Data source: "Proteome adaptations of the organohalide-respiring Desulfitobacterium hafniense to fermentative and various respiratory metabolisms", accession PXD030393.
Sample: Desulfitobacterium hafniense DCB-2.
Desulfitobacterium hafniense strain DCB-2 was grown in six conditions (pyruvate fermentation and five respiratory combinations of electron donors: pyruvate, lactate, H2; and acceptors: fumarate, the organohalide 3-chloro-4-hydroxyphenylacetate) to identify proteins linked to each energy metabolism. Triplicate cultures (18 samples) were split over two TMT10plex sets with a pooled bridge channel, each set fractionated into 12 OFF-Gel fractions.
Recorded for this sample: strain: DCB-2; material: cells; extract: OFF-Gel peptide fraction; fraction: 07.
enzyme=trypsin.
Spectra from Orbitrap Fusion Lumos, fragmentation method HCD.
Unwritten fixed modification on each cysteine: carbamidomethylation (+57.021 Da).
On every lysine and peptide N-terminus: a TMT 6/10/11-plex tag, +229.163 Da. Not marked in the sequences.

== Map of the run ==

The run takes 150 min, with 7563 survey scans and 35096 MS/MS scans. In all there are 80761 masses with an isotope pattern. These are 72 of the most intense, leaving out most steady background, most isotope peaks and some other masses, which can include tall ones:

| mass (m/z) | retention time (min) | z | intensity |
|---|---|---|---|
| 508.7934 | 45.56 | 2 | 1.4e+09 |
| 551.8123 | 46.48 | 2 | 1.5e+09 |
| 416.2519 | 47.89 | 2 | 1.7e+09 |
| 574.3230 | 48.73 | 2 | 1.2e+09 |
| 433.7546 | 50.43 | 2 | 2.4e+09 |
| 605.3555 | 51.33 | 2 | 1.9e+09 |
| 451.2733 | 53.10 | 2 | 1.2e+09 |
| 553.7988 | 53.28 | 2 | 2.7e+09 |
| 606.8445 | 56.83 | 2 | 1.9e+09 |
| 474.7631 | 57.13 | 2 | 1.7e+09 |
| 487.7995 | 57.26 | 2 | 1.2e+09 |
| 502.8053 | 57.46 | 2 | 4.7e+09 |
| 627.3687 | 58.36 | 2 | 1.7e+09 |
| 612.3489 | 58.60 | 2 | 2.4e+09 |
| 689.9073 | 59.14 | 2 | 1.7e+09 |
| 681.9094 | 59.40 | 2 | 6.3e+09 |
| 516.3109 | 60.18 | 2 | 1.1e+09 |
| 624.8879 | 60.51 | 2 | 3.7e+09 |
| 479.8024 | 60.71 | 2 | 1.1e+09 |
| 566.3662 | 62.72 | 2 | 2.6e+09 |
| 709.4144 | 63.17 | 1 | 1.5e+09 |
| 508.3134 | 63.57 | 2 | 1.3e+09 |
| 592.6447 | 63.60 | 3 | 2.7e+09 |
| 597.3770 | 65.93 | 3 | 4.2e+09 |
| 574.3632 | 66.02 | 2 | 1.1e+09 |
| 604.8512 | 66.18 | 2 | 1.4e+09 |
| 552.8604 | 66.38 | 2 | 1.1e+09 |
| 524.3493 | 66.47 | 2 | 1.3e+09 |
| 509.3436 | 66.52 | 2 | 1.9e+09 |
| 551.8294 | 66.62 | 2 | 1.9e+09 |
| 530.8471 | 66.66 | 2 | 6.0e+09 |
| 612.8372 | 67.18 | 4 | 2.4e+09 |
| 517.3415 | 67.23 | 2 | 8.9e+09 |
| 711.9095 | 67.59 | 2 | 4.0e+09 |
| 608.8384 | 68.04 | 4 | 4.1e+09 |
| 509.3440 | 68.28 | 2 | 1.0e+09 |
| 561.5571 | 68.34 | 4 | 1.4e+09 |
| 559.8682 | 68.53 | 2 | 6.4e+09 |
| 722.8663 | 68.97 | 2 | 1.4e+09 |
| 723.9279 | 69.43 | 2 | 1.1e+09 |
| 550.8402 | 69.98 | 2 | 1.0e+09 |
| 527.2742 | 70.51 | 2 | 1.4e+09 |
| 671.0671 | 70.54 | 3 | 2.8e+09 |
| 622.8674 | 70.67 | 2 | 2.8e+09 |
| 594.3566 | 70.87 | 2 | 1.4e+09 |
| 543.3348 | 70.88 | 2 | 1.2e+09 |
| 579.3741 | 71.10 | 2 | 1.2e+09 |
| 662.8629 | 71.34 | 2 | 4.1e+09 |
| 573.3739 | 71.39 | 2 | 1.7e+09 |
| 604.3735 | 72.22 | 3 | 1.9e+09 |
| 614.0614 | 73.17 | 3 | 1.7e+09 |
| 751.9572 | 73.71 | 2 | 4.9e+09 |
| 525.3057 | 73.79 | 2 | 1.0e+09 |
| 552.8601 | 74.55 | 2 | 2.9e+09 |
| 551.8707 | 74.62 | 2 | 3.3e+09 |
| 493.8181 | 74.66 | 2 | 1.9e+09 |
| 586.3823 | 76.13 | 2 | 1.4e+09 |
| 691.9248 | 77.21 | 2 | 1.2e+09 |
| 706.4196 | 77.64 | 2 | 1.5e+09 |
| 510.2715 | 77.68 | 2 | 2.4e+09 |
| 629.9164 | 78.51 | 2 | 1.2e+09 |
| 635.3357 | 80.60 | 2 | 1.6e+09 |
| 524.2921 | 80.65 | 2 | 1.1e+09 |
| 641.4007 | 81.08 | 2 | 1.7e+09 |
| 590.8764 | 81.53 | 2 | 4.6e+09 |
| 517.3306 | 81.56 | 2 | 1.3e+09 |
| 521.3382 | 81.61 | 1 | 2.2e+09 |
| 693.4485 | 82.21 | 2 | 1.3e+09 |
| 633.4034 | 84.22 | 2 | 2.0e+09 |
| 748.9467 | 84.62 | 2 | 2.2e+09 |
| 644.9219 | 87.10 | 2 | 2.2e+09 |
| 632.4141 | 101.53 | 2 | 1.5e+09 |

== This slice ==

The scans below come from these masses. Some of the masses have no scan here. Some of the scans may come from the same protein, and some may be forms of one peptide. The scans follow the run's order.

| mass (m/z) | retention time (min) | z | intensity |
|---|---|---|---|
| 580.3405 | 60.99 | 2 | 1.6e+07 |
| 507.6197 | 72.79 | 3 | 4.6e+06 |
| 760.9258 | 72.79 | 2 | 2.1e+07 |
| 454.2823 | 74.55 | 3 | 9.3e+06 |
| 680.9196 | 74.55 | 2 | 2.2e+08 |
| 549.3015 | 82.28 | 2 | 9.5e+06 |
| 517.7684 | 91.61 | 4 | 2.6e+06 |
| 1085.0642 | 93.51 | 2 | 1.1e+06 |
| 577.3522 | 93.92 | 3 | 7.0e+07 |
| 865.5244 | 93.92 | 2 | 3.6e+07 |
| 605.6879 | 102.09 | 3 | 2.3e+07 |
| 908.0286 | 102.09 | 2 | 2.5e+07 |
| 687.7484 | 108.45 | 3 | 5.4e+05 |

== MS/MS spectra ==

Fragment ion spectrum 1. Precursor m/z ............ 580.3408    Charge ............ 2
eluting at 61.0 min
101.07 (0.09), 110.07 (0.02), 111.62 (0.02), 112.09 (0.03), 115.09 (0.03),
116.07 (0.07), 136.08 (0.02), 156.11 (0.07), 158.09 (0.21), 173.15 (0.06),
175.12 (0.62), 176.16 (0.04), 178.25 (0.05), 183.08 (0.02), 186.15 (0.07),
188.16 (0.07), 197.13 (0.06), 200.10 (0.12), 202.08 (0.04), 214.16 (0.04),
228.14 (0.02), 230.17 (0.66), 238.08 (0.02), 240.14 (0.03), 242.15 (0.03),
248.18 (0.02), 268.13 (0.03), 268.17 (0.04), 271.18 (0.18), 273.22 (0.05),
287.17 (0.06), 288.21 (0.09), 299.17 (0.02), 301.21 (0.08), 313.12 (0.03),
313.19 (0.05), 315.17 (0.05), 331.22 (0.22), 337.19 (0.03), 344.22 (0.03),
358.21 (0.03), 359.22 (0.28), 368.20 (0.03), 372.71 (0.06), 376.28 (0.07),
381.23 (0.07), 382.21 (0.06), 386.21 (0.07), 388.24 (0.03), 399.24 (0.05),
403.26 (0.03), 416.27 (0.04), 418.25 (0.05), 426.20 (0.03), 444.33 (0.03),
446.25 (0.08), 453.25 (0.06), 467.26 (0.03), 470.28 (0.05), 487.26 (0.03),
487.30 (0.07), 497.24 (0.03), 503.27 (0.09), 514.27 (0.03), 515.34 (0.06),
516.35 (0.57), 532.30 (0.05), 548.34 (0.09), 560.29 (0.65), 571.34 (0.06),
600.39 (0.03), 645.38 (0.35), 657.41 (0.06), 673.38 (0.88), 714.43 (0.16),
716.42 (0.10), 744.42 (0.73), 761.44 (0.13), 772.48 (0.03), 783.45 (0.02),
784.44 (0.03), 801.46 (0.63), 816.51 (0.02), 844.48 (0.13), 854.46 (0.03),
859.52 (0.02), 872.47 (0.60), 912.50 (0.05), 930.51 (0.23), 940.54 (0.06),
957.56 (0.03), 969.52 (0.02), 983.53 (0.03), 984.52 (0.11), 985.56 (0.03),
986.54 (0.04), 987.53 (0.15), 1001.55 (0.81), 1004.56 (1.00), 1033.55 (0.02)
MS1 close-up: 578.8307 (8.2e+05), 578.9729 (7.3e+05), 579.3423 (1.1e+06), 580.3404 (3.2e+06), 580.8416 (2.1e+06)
Candidates, best first:
- ESGGLAQIR (99%)
From: L-lactate permease (Dhaf_3391, B8G2Q9)
Ion assignments:
b5 673.38
b6 744.42
cleaved tag 230.17
b4 560.29
y8 801.46
y1 175.12
b7 872.47
a5 645.38
b1 359.22
a1 331.22
y1-NH3 158.09
y2-NH3 271.18
y7 714.43
a7 844.48
int. AQ 200.10
a6 716.42
b3 503.27
Q immonium 101.07
y2 288.21
b2 446.25
y4 487.30
p-H2O++ 571.34
y6 657.41
y3-NH3 399.24
a4 532.30
int. SGGL 315.17
y4-NH3 470.28
a2 418.25
int. LAQ 313.19
int. SGG 202.08
y3 416.27
int. QI-CO 214.16
y8-NH3 784.44
int. QI 242.15
R-NH3 immonium 112.09
a8 957.56
b7-H2O 854.46
b8 985.56
y5 600.39
int. GGLA 299.17
y8-H2O 783.45
int. GGL 228.14

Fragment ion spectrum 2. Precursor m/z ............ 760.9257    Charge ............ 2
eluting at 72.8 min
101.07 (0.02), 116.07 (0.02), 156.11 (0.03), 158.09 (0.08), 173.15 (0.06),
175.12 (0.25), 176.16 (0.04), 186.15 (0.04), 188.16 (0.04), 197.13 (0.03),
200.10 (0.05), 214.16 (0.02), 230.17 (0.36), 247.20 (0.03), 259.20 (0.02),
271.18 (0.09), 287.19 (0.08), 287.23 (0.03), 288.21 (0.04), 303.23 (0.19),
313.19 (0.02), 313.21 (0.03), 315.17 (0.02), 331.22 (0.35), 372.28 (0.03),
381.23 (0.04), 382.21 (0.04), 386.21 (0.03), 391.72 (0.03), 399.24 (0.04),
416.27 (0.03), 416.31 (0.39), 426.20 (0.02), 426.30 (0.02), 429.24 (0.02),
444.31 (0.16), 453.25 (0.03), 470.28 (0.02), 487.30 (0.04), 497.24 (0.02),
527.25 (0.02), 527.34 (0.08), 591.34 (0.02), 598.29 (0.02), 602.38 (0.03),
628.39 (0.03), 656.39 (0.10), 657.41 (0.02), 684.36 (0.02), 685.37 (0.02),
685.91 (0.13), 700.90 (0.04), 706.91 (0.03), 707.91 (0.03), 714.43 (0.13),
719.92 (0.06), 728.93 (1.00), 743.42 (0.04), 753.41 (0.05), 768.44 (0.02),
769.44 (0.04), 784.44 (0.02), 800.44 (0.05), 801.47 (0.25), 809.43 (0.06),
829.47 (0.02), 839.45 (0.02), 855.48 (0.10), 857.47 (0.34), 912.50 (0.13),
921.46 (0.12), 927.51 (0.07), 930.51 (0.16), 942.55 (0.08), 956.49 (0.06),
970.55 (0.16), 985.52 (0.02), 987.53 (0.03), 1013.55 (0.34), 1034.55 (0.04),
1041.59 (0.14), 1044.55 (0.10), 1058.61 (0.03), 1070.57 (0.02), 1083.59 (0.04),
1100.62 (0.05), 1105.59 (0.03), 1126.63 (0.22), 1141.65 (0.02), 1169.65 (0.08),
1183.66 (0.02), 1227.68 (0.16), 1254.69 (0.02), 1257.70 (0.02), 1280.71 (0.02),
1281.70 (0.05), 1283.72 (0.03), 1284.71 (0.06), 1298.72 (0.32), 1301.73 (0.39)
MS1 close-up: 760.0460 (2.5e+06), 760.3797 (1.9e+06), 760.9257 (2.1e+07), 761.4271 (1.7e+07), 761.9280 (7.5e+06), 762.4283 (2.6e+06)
Compared with scan 1, this peptide measures about 361.17 Da heavier. Shared peaks include scan 1's y1, y2, y3, y4, y6, y7 and y8. Moved by the same mass: that scan's b4 to 921.46 (b7 here), b5 to 1034.55 (b8 here), b6 to 1105.59 (b9 here).
Candidates, best first:
- TIM(+15.99)ESGGLAQIR (99%)
From: L-lactate permease (Dhaf_3391, B8G2Q9)
Ion assignments:
p-CH4SO++ 728.93
a2 416.31
cleaved tag 230.17
b1 331.22
b7-CH4SO 857.47
y10-CH4SO 1013.55
y1 175.12
y8 801.47
y11-CH4SO 1126.63
a1 303.23
b8-CH4SO 970.55
y9 930.51
b2 444.31
b9-CH4SO 1041.59
y7 714.43
y9-H2O 912.50
b7 921.46
b4-CH4SO 656.39
y2-NH3 271.18
y1-NH3 158.09
b3-CH4SO 527.34
b10-CH4SO 1169.65
b6-CH4SO 800.44
b5-CH4SO 743.42
y2 288.21
y4 487.30
b8 1034.55
y3-NH3 399.24
y3 416.27
b9 1105.59
y4-NH3 470.28
b2-H2O 426.30
y6 657.41
int. LAQ 313.19
b3 591.34
y8-NH3 784.44
int. SGGL 315.17
Q immonium 101.07

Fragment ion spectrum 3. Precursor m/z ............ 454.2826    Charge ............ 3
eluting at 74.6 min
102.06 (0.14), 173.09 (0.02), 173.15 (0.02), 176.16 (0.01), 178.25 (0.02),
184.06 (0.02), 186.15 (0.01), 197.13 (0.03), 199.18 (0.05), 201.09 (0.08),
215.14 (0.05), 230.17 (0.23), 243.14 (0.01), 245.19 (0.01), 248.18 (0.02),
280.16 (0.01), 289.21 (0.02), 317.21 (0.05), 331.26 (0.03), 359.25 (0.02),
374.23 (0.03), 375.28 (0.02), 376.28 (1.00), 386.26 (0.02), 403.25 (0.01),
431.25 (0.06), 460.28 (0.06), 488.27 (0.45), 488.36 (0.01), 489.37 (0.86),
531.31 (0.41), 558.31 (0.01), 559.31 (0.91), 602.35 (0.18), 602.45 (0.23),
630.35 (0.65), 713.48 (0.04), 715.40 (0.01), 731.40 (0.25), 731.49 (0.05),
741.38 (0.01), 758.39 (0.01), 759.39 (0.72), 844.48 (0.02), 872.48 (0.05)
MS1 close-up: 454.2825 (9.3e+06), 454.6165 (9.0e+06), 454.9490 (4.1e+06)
Candidates, best first:
- SGGGAAELLK (99%)
From: L-lactate permease (Dhaf_3391, B8G2Q9)
Ion assignments:
y1 376.28
b5 559.31
y2 489.37
b7 759.39
b6 630.35
b4 488.27
a5 531.31
a7 731.40
y3 602.45
cleaved tag 230.17
a6 602.35
E immonium 102.06
int. AE 201.09
b3 431.25
a4 460.28
b8 872.48
int. EL-CO 215.14
b1 317.21
y4 731.49
y4-H2O 713.48
b2 374.23
y1-NH3 359.25
int. AE-CO 173.09
a8 844.48
a1 289.21
a3 403.25
y2++ 245.19
int. EL 243.14
b7-H2O 741.38

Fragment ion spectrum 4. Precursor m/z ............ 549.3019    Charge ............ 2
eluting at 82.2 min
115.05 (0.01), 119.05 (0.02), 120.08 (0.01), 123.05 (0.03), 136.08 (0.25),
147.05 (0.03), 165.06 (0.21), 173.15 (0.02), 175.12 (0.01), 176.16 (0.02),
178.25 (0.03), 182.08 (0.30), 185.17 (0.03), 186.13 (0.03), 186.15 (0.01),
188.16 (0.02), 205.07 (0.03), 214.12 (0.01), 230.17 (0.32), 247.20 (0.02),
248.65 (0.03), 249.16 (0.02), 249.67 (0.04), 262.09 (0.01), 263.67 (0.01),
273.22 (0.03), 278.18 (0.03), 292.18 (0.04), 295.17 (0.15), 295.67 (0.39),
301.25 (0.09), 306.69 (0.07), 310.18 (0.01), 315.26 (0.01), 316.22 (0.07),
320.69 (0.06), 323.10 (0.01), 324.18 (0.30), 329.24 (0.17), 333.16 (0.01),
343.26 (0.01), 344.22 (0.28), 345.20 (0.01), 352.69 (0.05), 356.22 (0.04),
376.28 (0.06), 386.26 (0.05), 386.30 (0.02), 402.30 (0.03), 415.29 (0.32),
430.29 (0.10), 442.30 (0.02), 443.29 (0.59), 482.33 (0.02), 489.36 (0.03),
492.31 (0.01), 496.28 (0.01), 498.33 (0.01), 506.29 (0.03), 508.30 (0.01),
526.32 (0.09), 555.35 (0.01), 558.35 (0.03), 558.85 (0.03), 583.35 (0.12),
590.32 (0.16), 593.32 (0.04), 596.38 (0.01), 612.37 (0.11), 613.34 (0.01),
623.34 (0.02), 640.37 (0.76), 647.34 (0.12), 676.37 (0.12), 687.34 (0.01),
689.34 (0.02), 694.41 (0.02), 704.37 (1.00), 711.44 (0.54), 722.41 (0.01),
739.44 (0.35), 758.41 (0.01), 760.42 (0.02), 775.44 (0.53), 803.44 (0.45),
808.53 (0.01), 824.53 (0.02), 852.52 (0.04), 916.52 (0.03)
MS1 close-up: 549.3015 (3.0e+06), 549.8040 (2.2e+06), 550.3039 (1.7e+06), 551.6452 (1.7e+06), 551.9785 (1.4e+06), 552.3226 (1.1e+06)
Candidates, best first:
- NVM(+15.99)GGVLY (99%)
From: Electron-transferring-flavoprotein dehydrogenase (Dhaf_2774, B8FX79)
Ion assignments:
b5 704.37
b5-CH4SO 640.37
b2 443.29
a6 775.44
b6 803.44
b6-CH4SO 739.44
a2 415.29
cleaved tag 230.17
y1 182.08
b1 344.22
Y immonium 136.08
b3 590.32
y2 295.17
b4-CH4SO 583.35
b4 647.34
a5 676.37
b3-CH4SO 526.32
a1 316.22
b7-CH4SO 852.52
b7 916.52
b5-NH3 687.34
int. M(+15.99)GG 262.09
int. GGV 214.12

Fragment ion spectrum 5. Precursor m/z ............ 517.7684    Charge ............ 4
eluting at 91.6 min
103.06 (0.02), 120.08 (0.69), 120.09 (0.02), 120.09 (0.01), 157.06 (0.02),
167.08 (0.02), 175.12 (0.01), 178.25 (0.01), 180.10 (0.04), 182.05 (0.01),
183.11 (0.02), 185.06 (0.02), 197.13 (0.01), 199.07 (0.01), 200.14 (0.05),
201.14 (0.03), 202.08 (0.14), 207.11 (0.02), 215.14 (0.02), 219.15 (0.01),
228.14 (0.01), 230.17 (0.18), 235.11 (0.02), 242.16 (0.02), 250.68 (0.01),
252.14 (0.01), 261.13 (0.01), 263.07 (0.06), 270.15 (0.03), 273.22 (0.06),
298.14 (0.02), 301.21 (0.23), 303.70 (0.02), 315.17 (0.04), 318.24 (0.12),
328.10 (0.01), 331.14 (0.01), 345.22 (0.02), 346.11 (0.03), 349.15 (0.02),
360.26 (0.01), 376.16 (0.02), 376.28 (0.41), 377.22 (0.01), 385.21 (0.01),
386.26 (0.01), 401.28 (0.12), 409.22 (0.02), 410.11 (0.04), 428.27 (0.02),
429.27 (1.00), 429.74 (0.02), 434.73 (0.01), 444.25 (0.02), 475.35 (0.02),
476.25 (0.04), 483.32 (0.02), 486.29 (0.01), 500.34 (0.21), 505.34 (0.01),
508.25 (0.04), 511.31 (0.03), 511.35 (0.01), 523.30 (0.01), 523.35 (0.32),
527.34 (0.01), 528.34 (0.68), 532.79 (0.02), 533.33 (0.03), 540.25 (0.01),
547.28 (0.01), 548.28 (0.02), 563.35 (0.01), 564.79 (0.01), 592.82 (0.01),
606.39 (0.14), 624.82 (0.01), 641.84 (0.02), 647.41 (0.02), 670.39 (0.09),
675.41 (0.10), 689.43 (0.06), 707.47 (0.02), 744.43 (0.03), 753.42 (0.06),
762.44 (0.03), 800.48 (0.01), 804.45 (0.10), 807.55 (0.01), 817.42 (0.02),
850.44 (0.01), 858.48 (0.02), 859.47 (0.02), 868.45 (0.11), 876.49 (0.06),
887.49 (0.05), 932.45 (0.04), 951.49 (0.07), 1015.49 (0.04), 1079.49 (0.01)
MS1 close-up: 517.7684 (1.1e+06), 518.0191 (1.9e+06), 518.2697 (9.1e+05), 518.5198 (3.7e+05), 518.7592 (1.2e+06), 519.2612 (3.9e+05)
Candidates, best first:
- AQVFSNIM(+15.99)DMM(+31.99)FK (55%)
- AQVFSNIM(+15.99)DM(+31.99)MFK (30%)
Localization is not certain.
From: Electron-transferring-flavoprotein dehydrogenase (Dhaf_2774, B8FX79)
Ion assignments, taking the likeliest candidate:
b2 429.27
F immonium 120.08
b3 528.34
y1 376.28
y2 523.35
b1 301.21
a3 500.34
cleaved tag 230.17
int. SN 202.08
a2 401.28
b4 675.41
a1 273.22
b6 876.49
int. M(+15.99)D 263.07
int. QV-CO 200.14
int. SNI 315.17
y5 932.45
int. DMM(+31.99) 410.11
y6-CH4SO 1015.49
y6-CH4SO++ 508.25
b5 762.44
b5-H2O 744.43
b3-NH3 511.31
y4 817.42
int. FS 235.11
int. IM(+15.99)D 376.16
b6-H2O 858.48
a4 647.41
b6-NH3 859.47
int. FS-CO 207.11
y4++ 409.22
int. FSN 349.15
int. QV 228.14
int. IM(+15.99) 261.13
y6++ 540.25
int. FSN-H2O 331.14
y6 1079.49
y2-H2O 505.34

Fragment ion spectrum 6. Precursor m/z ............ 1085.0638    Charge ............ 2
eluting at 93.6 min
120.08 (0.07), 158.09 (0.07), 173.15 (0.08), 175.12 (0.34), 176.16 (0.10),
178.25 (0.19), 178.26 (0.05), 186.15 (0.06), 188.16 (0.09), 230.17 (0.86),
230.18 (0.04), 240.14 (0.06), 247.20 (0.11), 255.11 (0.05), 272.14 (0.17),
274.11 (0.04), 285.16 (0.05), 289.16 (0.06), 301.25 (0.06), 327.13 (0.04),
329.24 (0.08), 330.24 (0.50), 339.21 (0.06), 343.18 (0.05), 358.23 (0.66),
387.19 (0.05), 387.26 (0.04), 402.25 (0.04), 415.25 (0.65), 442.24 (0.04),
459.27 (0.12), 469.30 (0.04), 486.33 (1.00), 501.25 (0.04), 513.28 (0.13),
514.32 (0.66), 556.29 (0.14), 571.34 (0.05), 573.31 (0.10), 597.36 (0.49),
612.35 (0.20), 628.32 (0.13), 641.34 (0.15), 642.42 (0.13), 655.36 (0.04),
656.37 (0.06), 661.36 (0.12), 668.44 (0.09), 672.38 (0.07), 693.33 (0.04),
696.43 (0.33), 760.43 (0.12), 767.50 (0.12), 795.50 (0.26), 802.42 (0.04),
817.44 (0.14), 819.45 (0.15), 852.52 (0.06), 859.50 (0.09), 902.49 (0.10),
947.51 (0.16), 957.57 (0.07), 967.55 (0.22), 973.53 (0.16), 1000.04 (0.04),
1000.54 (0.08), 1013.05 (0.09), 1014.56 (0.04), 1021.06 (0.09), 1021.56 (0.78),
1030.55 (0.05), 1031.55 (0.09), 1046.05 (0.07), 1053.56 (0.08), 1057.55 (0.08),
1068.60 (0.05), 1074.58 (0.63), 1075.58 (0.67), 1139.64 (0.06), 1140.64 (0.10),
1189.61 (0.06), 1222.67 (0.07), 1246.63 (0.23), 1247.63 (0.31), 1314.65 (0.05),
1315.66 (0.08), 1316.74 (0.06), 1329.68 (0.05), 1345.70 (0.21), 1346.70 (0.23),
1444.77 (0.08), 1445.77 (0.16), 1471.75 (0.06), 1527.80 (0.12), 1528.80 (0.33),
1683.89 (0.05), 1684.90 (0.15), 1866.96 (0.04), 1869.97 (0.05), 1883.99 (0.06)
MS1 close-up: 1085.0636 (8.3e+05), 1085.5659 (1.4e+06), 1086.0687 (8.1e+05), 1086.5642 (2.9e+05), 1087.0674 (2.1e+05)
Candidates, best first:
- QGVM(+15.99)VVGDTAM(+15.99)FVNGLNR (99%)
From: Electron-transferring-flavoprotein dehydrogenase (Dhaf_2774, B8FX79)
Ion assignments:
a3 486.33
cleaved tag 230.17
y10-CH4SO iso1 1075.58
b3 514.32
b1 358.23
b2 415.25
y10-CH4SO 1074.58
a1 330.24
b4-CH4SO 597.36
y1 175.12
b5-CH4SO 696.43
y12-CH4SO iso1 1247.63
b6-CH4SO 795.50
y12-CH4SO 1246.63
y13-CH4SO iso1 1346.70
b8-CH4SO 967.55
y13-CH4SO 1345.70
y2-NH3 272.14
y9-CH4SO 973.53
y7 819.45
y5-NH3 556.29
b5 760.43
y4 459.27
b4 661.36
y8-CH4SO 902.49
y5 573.31
b8 1031.55
b6 859.50
y14-CH4SO 1444.77
F immonium 120.08
y6 672.38
y1-NH3 158.09
y11-CH4SO 1189.61
y2 289.16
b7-CH4SO 852.52
b10-CH4SO 1139.64
b9-CH4SO 1068.60
int. NGL 285.16
a2 387.26
y4-NH3 442.24
y3 402.25
int. GDT 274.11
y7-NH3 802.42
y6-NH3 655.36

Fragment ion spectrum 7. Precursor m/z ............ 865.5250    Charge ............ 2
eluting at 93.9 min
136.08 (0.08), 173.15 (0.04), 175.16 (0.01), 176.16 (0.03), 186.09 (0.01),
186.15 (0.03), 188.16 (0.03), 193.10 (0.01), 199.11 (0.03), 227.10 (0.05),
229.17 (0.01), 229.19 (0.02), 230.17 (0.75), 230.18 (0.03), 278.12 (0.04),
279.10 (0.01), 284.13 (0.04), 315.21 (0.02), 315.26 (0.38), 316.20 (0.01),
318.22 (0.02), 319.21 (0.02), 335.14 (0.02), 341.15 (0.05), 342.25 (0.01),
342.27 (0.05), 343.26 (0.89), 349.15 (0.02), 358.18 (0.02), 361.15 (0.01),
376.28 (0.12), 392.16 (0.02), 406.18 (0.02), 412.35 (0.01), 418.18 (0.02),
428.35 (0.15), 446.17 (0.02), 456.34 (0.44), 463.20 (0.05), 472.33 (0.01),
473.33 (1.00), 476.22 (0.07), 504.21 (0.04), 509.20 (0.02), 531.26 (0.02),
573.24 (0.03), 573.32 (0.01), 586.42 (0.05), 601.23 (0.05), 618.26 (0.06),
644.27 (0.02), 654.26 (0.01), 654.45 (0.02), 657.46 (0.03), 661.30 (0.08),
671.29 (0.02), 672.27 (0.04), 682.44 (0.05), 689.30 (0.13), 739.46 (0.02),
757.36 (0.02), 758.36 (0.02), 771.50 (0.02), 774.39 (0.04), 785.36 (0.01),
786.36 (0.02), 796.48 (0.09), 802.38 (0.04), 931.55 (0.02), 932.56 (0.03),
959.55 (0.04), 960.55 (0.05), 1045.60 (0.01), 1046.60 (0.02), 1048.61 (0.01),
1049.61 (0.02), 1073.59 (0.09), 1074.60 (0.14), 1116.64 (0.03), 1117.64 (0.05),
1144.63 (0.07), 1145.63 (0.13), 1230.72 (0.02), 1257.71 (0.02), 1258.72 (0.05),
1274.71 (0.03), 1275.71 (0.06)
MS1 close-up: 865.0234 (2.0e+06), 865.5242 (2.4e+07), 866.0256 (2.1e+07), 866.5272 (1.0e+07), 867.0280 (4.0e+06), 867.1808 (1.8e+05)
Candidates, best first:
- LIPEGGYNAIPK (99%)
From: Electron-transferring-flavoprotein dehydrogenase (Dhaf_2774, B8FX79)
Ion assignments:
y2 473.33
b1 343.26
cleaved tag 230.17
b2 456.34
a1 315.26
a2 428.35
y1 376.28
b6 796.48
b8 1073.59
Y immonium 136.08
b9 1144.63
int. PEGGYN 618.26
y3 586.42
int. PE 227.10
int. PEGG 341.15
b4 682.44
int. PEGGY 504.21
int. PEG 284.13
int. YN 278.12
b7 959.55
int. PE-CO 199.11
y10 1274.71
a9 1116.64
y4 657.46
a7 iso1 932.56
b5 739.46
b10 1257.71
a7 931.55
int. YNA 349.15
a4 654.45
y5 771.50
int. GGYN 392.16
int. GYNA 406.18
int. GYN 335.14
int. NA 186.09
a8 1045.60
y8 1048.61

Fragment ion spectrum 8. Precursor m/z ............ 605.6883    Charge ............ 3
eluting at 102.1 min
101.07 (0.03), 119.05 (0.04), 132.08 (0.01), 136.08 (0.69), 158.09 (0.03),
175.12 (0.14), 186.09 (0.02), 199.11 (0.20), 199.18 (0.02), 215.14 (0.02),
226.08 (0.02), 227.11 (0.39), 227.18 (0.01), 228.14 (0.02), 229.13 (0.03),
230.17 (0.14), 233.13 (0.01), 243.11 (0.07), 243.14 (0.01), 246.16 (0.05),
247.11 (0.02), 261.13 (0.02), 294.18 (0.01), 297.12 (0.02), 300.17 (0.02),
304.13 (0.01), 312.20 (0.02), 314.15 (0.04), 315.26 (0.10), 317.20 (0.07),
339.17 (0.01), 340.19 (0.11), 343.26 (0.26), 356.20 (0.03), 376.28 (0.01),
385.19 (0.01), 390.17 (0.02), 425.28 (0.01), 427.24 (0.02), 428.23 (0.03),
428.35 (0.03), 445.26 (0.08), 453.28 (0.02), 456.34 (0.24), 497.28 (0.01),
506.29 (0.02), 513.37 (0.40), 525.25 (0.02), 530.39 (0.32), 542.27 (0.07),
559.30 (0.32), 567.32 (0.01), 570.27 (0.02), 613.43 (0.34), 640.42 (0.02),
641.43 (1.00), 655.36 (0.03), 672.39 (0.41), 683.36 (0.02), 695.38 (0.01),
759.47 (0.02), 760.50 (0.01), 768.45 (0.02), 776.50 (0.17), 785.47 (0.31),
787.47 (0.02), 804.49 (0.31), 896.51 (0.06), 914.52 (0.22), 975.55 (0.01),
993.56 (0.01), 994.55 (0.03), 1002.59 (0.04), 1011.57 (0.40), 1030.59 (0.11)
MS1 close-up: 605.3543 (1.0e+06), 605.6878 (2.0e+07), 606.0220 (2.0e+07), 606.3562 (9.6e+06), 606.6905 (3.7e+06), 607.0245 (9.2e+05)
Candidates, best first:
- LLGQYPEILNQAAR (99%)
From: Electron-transferring-flavoprotein dehydrogenase (Dhaf_2774, B8FX79)
Ion assignments:
b4 641.43
Y immonium 136.08
y6 672.39
y9 1011.57
b3 513.37
int. PE 227.11
a4 613.43
y5 559.30
y7 785.47
b5 804.49
b1 343.26
b2 456.34
y8 914.52
int. PE-CO 199.11
a5 776.50
cleaved tag 230.17
y1 175.12
int. PEI 340.19
b7 1030.59
a1 315.26
y4 445.26
y5-NH3 542.27
int. NQ 243.11
y3 317.20
y8-H2O 896.51
y2 246.16
int. NQA 314.15
a7 1002.59
y1-NH3 158.09
int. LNQ 356.20
y9-NH3 994.55
y4-NH3 428.23
a2 428.35
y6-NH3 655.36
y2-NH3 229.13
Q immonium 101.07
y3-NH3 300.17
int. LN 228.14
y9++ 506.29
int. GQ 186.09
int. IL-CO 199.18
b5-NH3 787.47
int. YPE 390.17
y7-NH3 768.45
int. PEIL 453.28
int. LNQA 427.24
int. YP 261.13
int. EI-CO 215.14
y9-H2O 993.56
int. NQAA 385.19
int. IL 227.18
int. PEILN 567.32
int. EI 243.14
y9-H2O++ 497.28
int. PEILNQ 695.38
int. YP-CO 233.13

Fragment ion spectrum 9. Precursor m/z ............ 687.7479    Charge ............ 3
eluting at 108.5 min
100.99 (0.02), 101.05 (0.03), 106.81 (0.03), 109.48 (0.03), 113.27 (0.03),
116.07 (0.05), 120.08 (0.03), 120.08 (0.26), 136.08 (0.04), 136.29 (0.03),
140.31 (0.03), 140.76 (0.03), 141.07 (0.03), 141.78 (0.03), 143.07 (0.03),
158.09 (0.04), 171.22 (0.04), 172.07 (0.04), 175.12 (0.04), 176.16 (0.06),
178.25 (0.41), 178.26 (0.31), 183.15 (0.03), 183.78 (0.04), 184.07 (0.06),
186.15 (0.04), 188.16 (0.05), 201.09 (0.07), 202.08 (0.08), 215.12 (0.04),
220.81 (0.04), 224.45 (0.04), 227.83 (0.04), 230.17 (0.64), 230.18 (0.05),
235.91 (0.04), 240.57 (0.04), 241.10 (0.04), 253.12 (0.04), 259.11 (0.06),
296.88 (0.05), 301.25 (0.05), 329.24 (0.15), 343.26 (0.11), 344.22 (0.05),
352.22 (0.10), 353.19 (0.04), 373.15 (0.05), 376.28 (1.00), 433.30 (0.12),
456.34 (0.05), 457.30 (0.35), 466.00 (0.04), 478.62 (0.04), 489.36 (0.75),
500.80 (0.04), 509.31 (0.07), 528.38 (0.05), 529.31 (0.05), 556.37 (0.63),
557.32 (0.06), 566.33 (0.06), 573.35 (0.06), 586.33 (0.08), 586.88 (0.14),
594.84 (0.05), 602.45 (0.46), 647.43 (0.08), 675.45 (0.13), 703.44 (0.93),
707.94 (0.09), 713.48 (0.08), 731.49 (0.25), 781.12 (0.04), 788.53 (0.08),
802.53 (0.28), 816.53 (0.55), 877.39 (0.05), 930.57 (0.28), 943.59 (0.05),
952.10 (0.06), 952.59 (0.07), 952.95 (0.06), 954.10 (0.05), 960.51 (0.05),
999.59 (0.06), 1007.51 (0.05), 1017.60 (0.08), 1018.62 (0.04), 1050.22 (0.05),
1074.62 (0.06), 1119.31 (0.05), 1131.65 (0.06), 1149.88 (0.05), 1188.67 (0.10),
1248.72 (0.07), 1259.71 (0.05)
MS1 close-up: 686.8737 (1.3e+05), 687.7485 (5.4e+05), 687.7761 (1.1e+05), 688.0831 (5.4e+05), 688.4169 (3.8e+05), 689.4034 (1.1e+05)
Relative to scan 3, this peptide measures about 700.40 Da heavier. Shared peaks include scan 3's y1, y2, y3 and y4. Shifted by that mass: that scan's b1 to 1017.60 (b7 here), b2 to 1074.62 (b8 here), b3 to 1131.65 (b9 here), b4 to 1188.67 (b10 here), b5 to 1259.71 (b11 here).
Candidates, best first:
- VQVFINSGGGAAELLK (99%)
From: L-lactate permease (Dhaf_3391, B8G2Q9)
Ion assignments:
y1 376.28
b4 703.44
y2 489.36
cleaved tag 230.17
b3 556.37
b5 816.53
y3 602.45
b2 457.30
b6 930.57
y5 802.53
F immonium 120.08
y4 731.49
b1 329.24
a4 675.45
b10 1188.67
int. NS 202.08
y4-H2O 713.48
a5 788.53
b7 1017.60
int. AE 201.09
b9 1131.65
int. NSG 259.11
int. NS-H2O 184.07
b7-H2O 999.59
b8 1074.62
a3 528.38
b11 1259.71
a1 301.25
int. NSG-H2O 241.10
int. GGG 172.07

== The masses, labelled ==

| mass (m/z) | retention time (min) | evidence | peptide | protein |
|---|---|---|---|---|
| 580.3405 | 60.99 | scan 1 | ESGGLAQIR | L-lactate permease (B8G2Q9) |
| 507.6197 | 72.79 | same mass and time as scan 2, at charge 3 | TIM(+15.99)ESGGLAQIR | L-lactate permease (B8G2Q9) |
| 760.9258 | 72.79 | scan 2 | TIM(+15.99)ESGGLAQIR | L-lactate permease (B8G2Q9) |
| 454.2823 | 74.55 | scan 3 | SGGGAAELLK | L-lactate permease (B8G2Q9) |
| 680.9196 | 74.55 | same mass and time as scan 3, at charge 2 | SGGGAAELLK | L-lactate permease (B8G2Q9) |
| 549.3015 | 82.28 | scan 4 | NVM(+15.99)GGVLY | Electron-transferring-flavoprotein dehydrogenase (B8FX79) |
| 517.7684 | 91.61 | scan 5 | AQVFSNIM(+15.99)DMM(+31.99)FK (site uncertain) | Electron-transferring-flavoprotein dehydrogenase (B8FX79) |
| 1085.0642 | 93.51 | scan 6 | QGVM(+15.99)VVGDTAM(+15.99)FVNGLNR | Electron-transferring-flavoprotein dehydrogenase (B8FX79) |
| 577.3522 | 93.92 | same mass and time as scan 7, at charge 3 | LIPEGGYNAIPK | Electron-transferring-flavoprotein dehydrogenase (B8FX79) |
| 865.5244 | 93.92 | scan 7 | LIPEGGYNAIPK | Electron-transferring-flavoprotein dehydrogenase (B8FX79) |
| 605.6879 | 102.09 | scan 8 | LLGQYPEILNQAAR | Electron-transferring-flavoprotein dehydrogenase (B8FX79) |
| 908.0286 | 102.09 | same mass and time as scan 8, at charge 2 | LLGQYPEILNQAAR | Electron-transferring-flavoprotein dehydrogenase (B8FX79) |
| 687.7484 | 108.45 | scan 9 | VQVFINSGGGAAELLK | L-lactate permease (B8G2Q9) |

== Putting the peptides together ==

- Scans 1, 2, 3 and 9: 4 peptides of L-lactate permease (Dhaf_3391, B8G2Q9). These scans cover residues 81-92 and 433-448 of its 623 residues.
- Scans 4, 5, 6, 7 and 8: 5 peptides of Electron-transferring-flavoprotein dehydrogenase (Dhaf_2774, B8FX79). These scans cover residues 42-49, 280-291, 295-312, 375-388 and 399-411 of its 430 residues.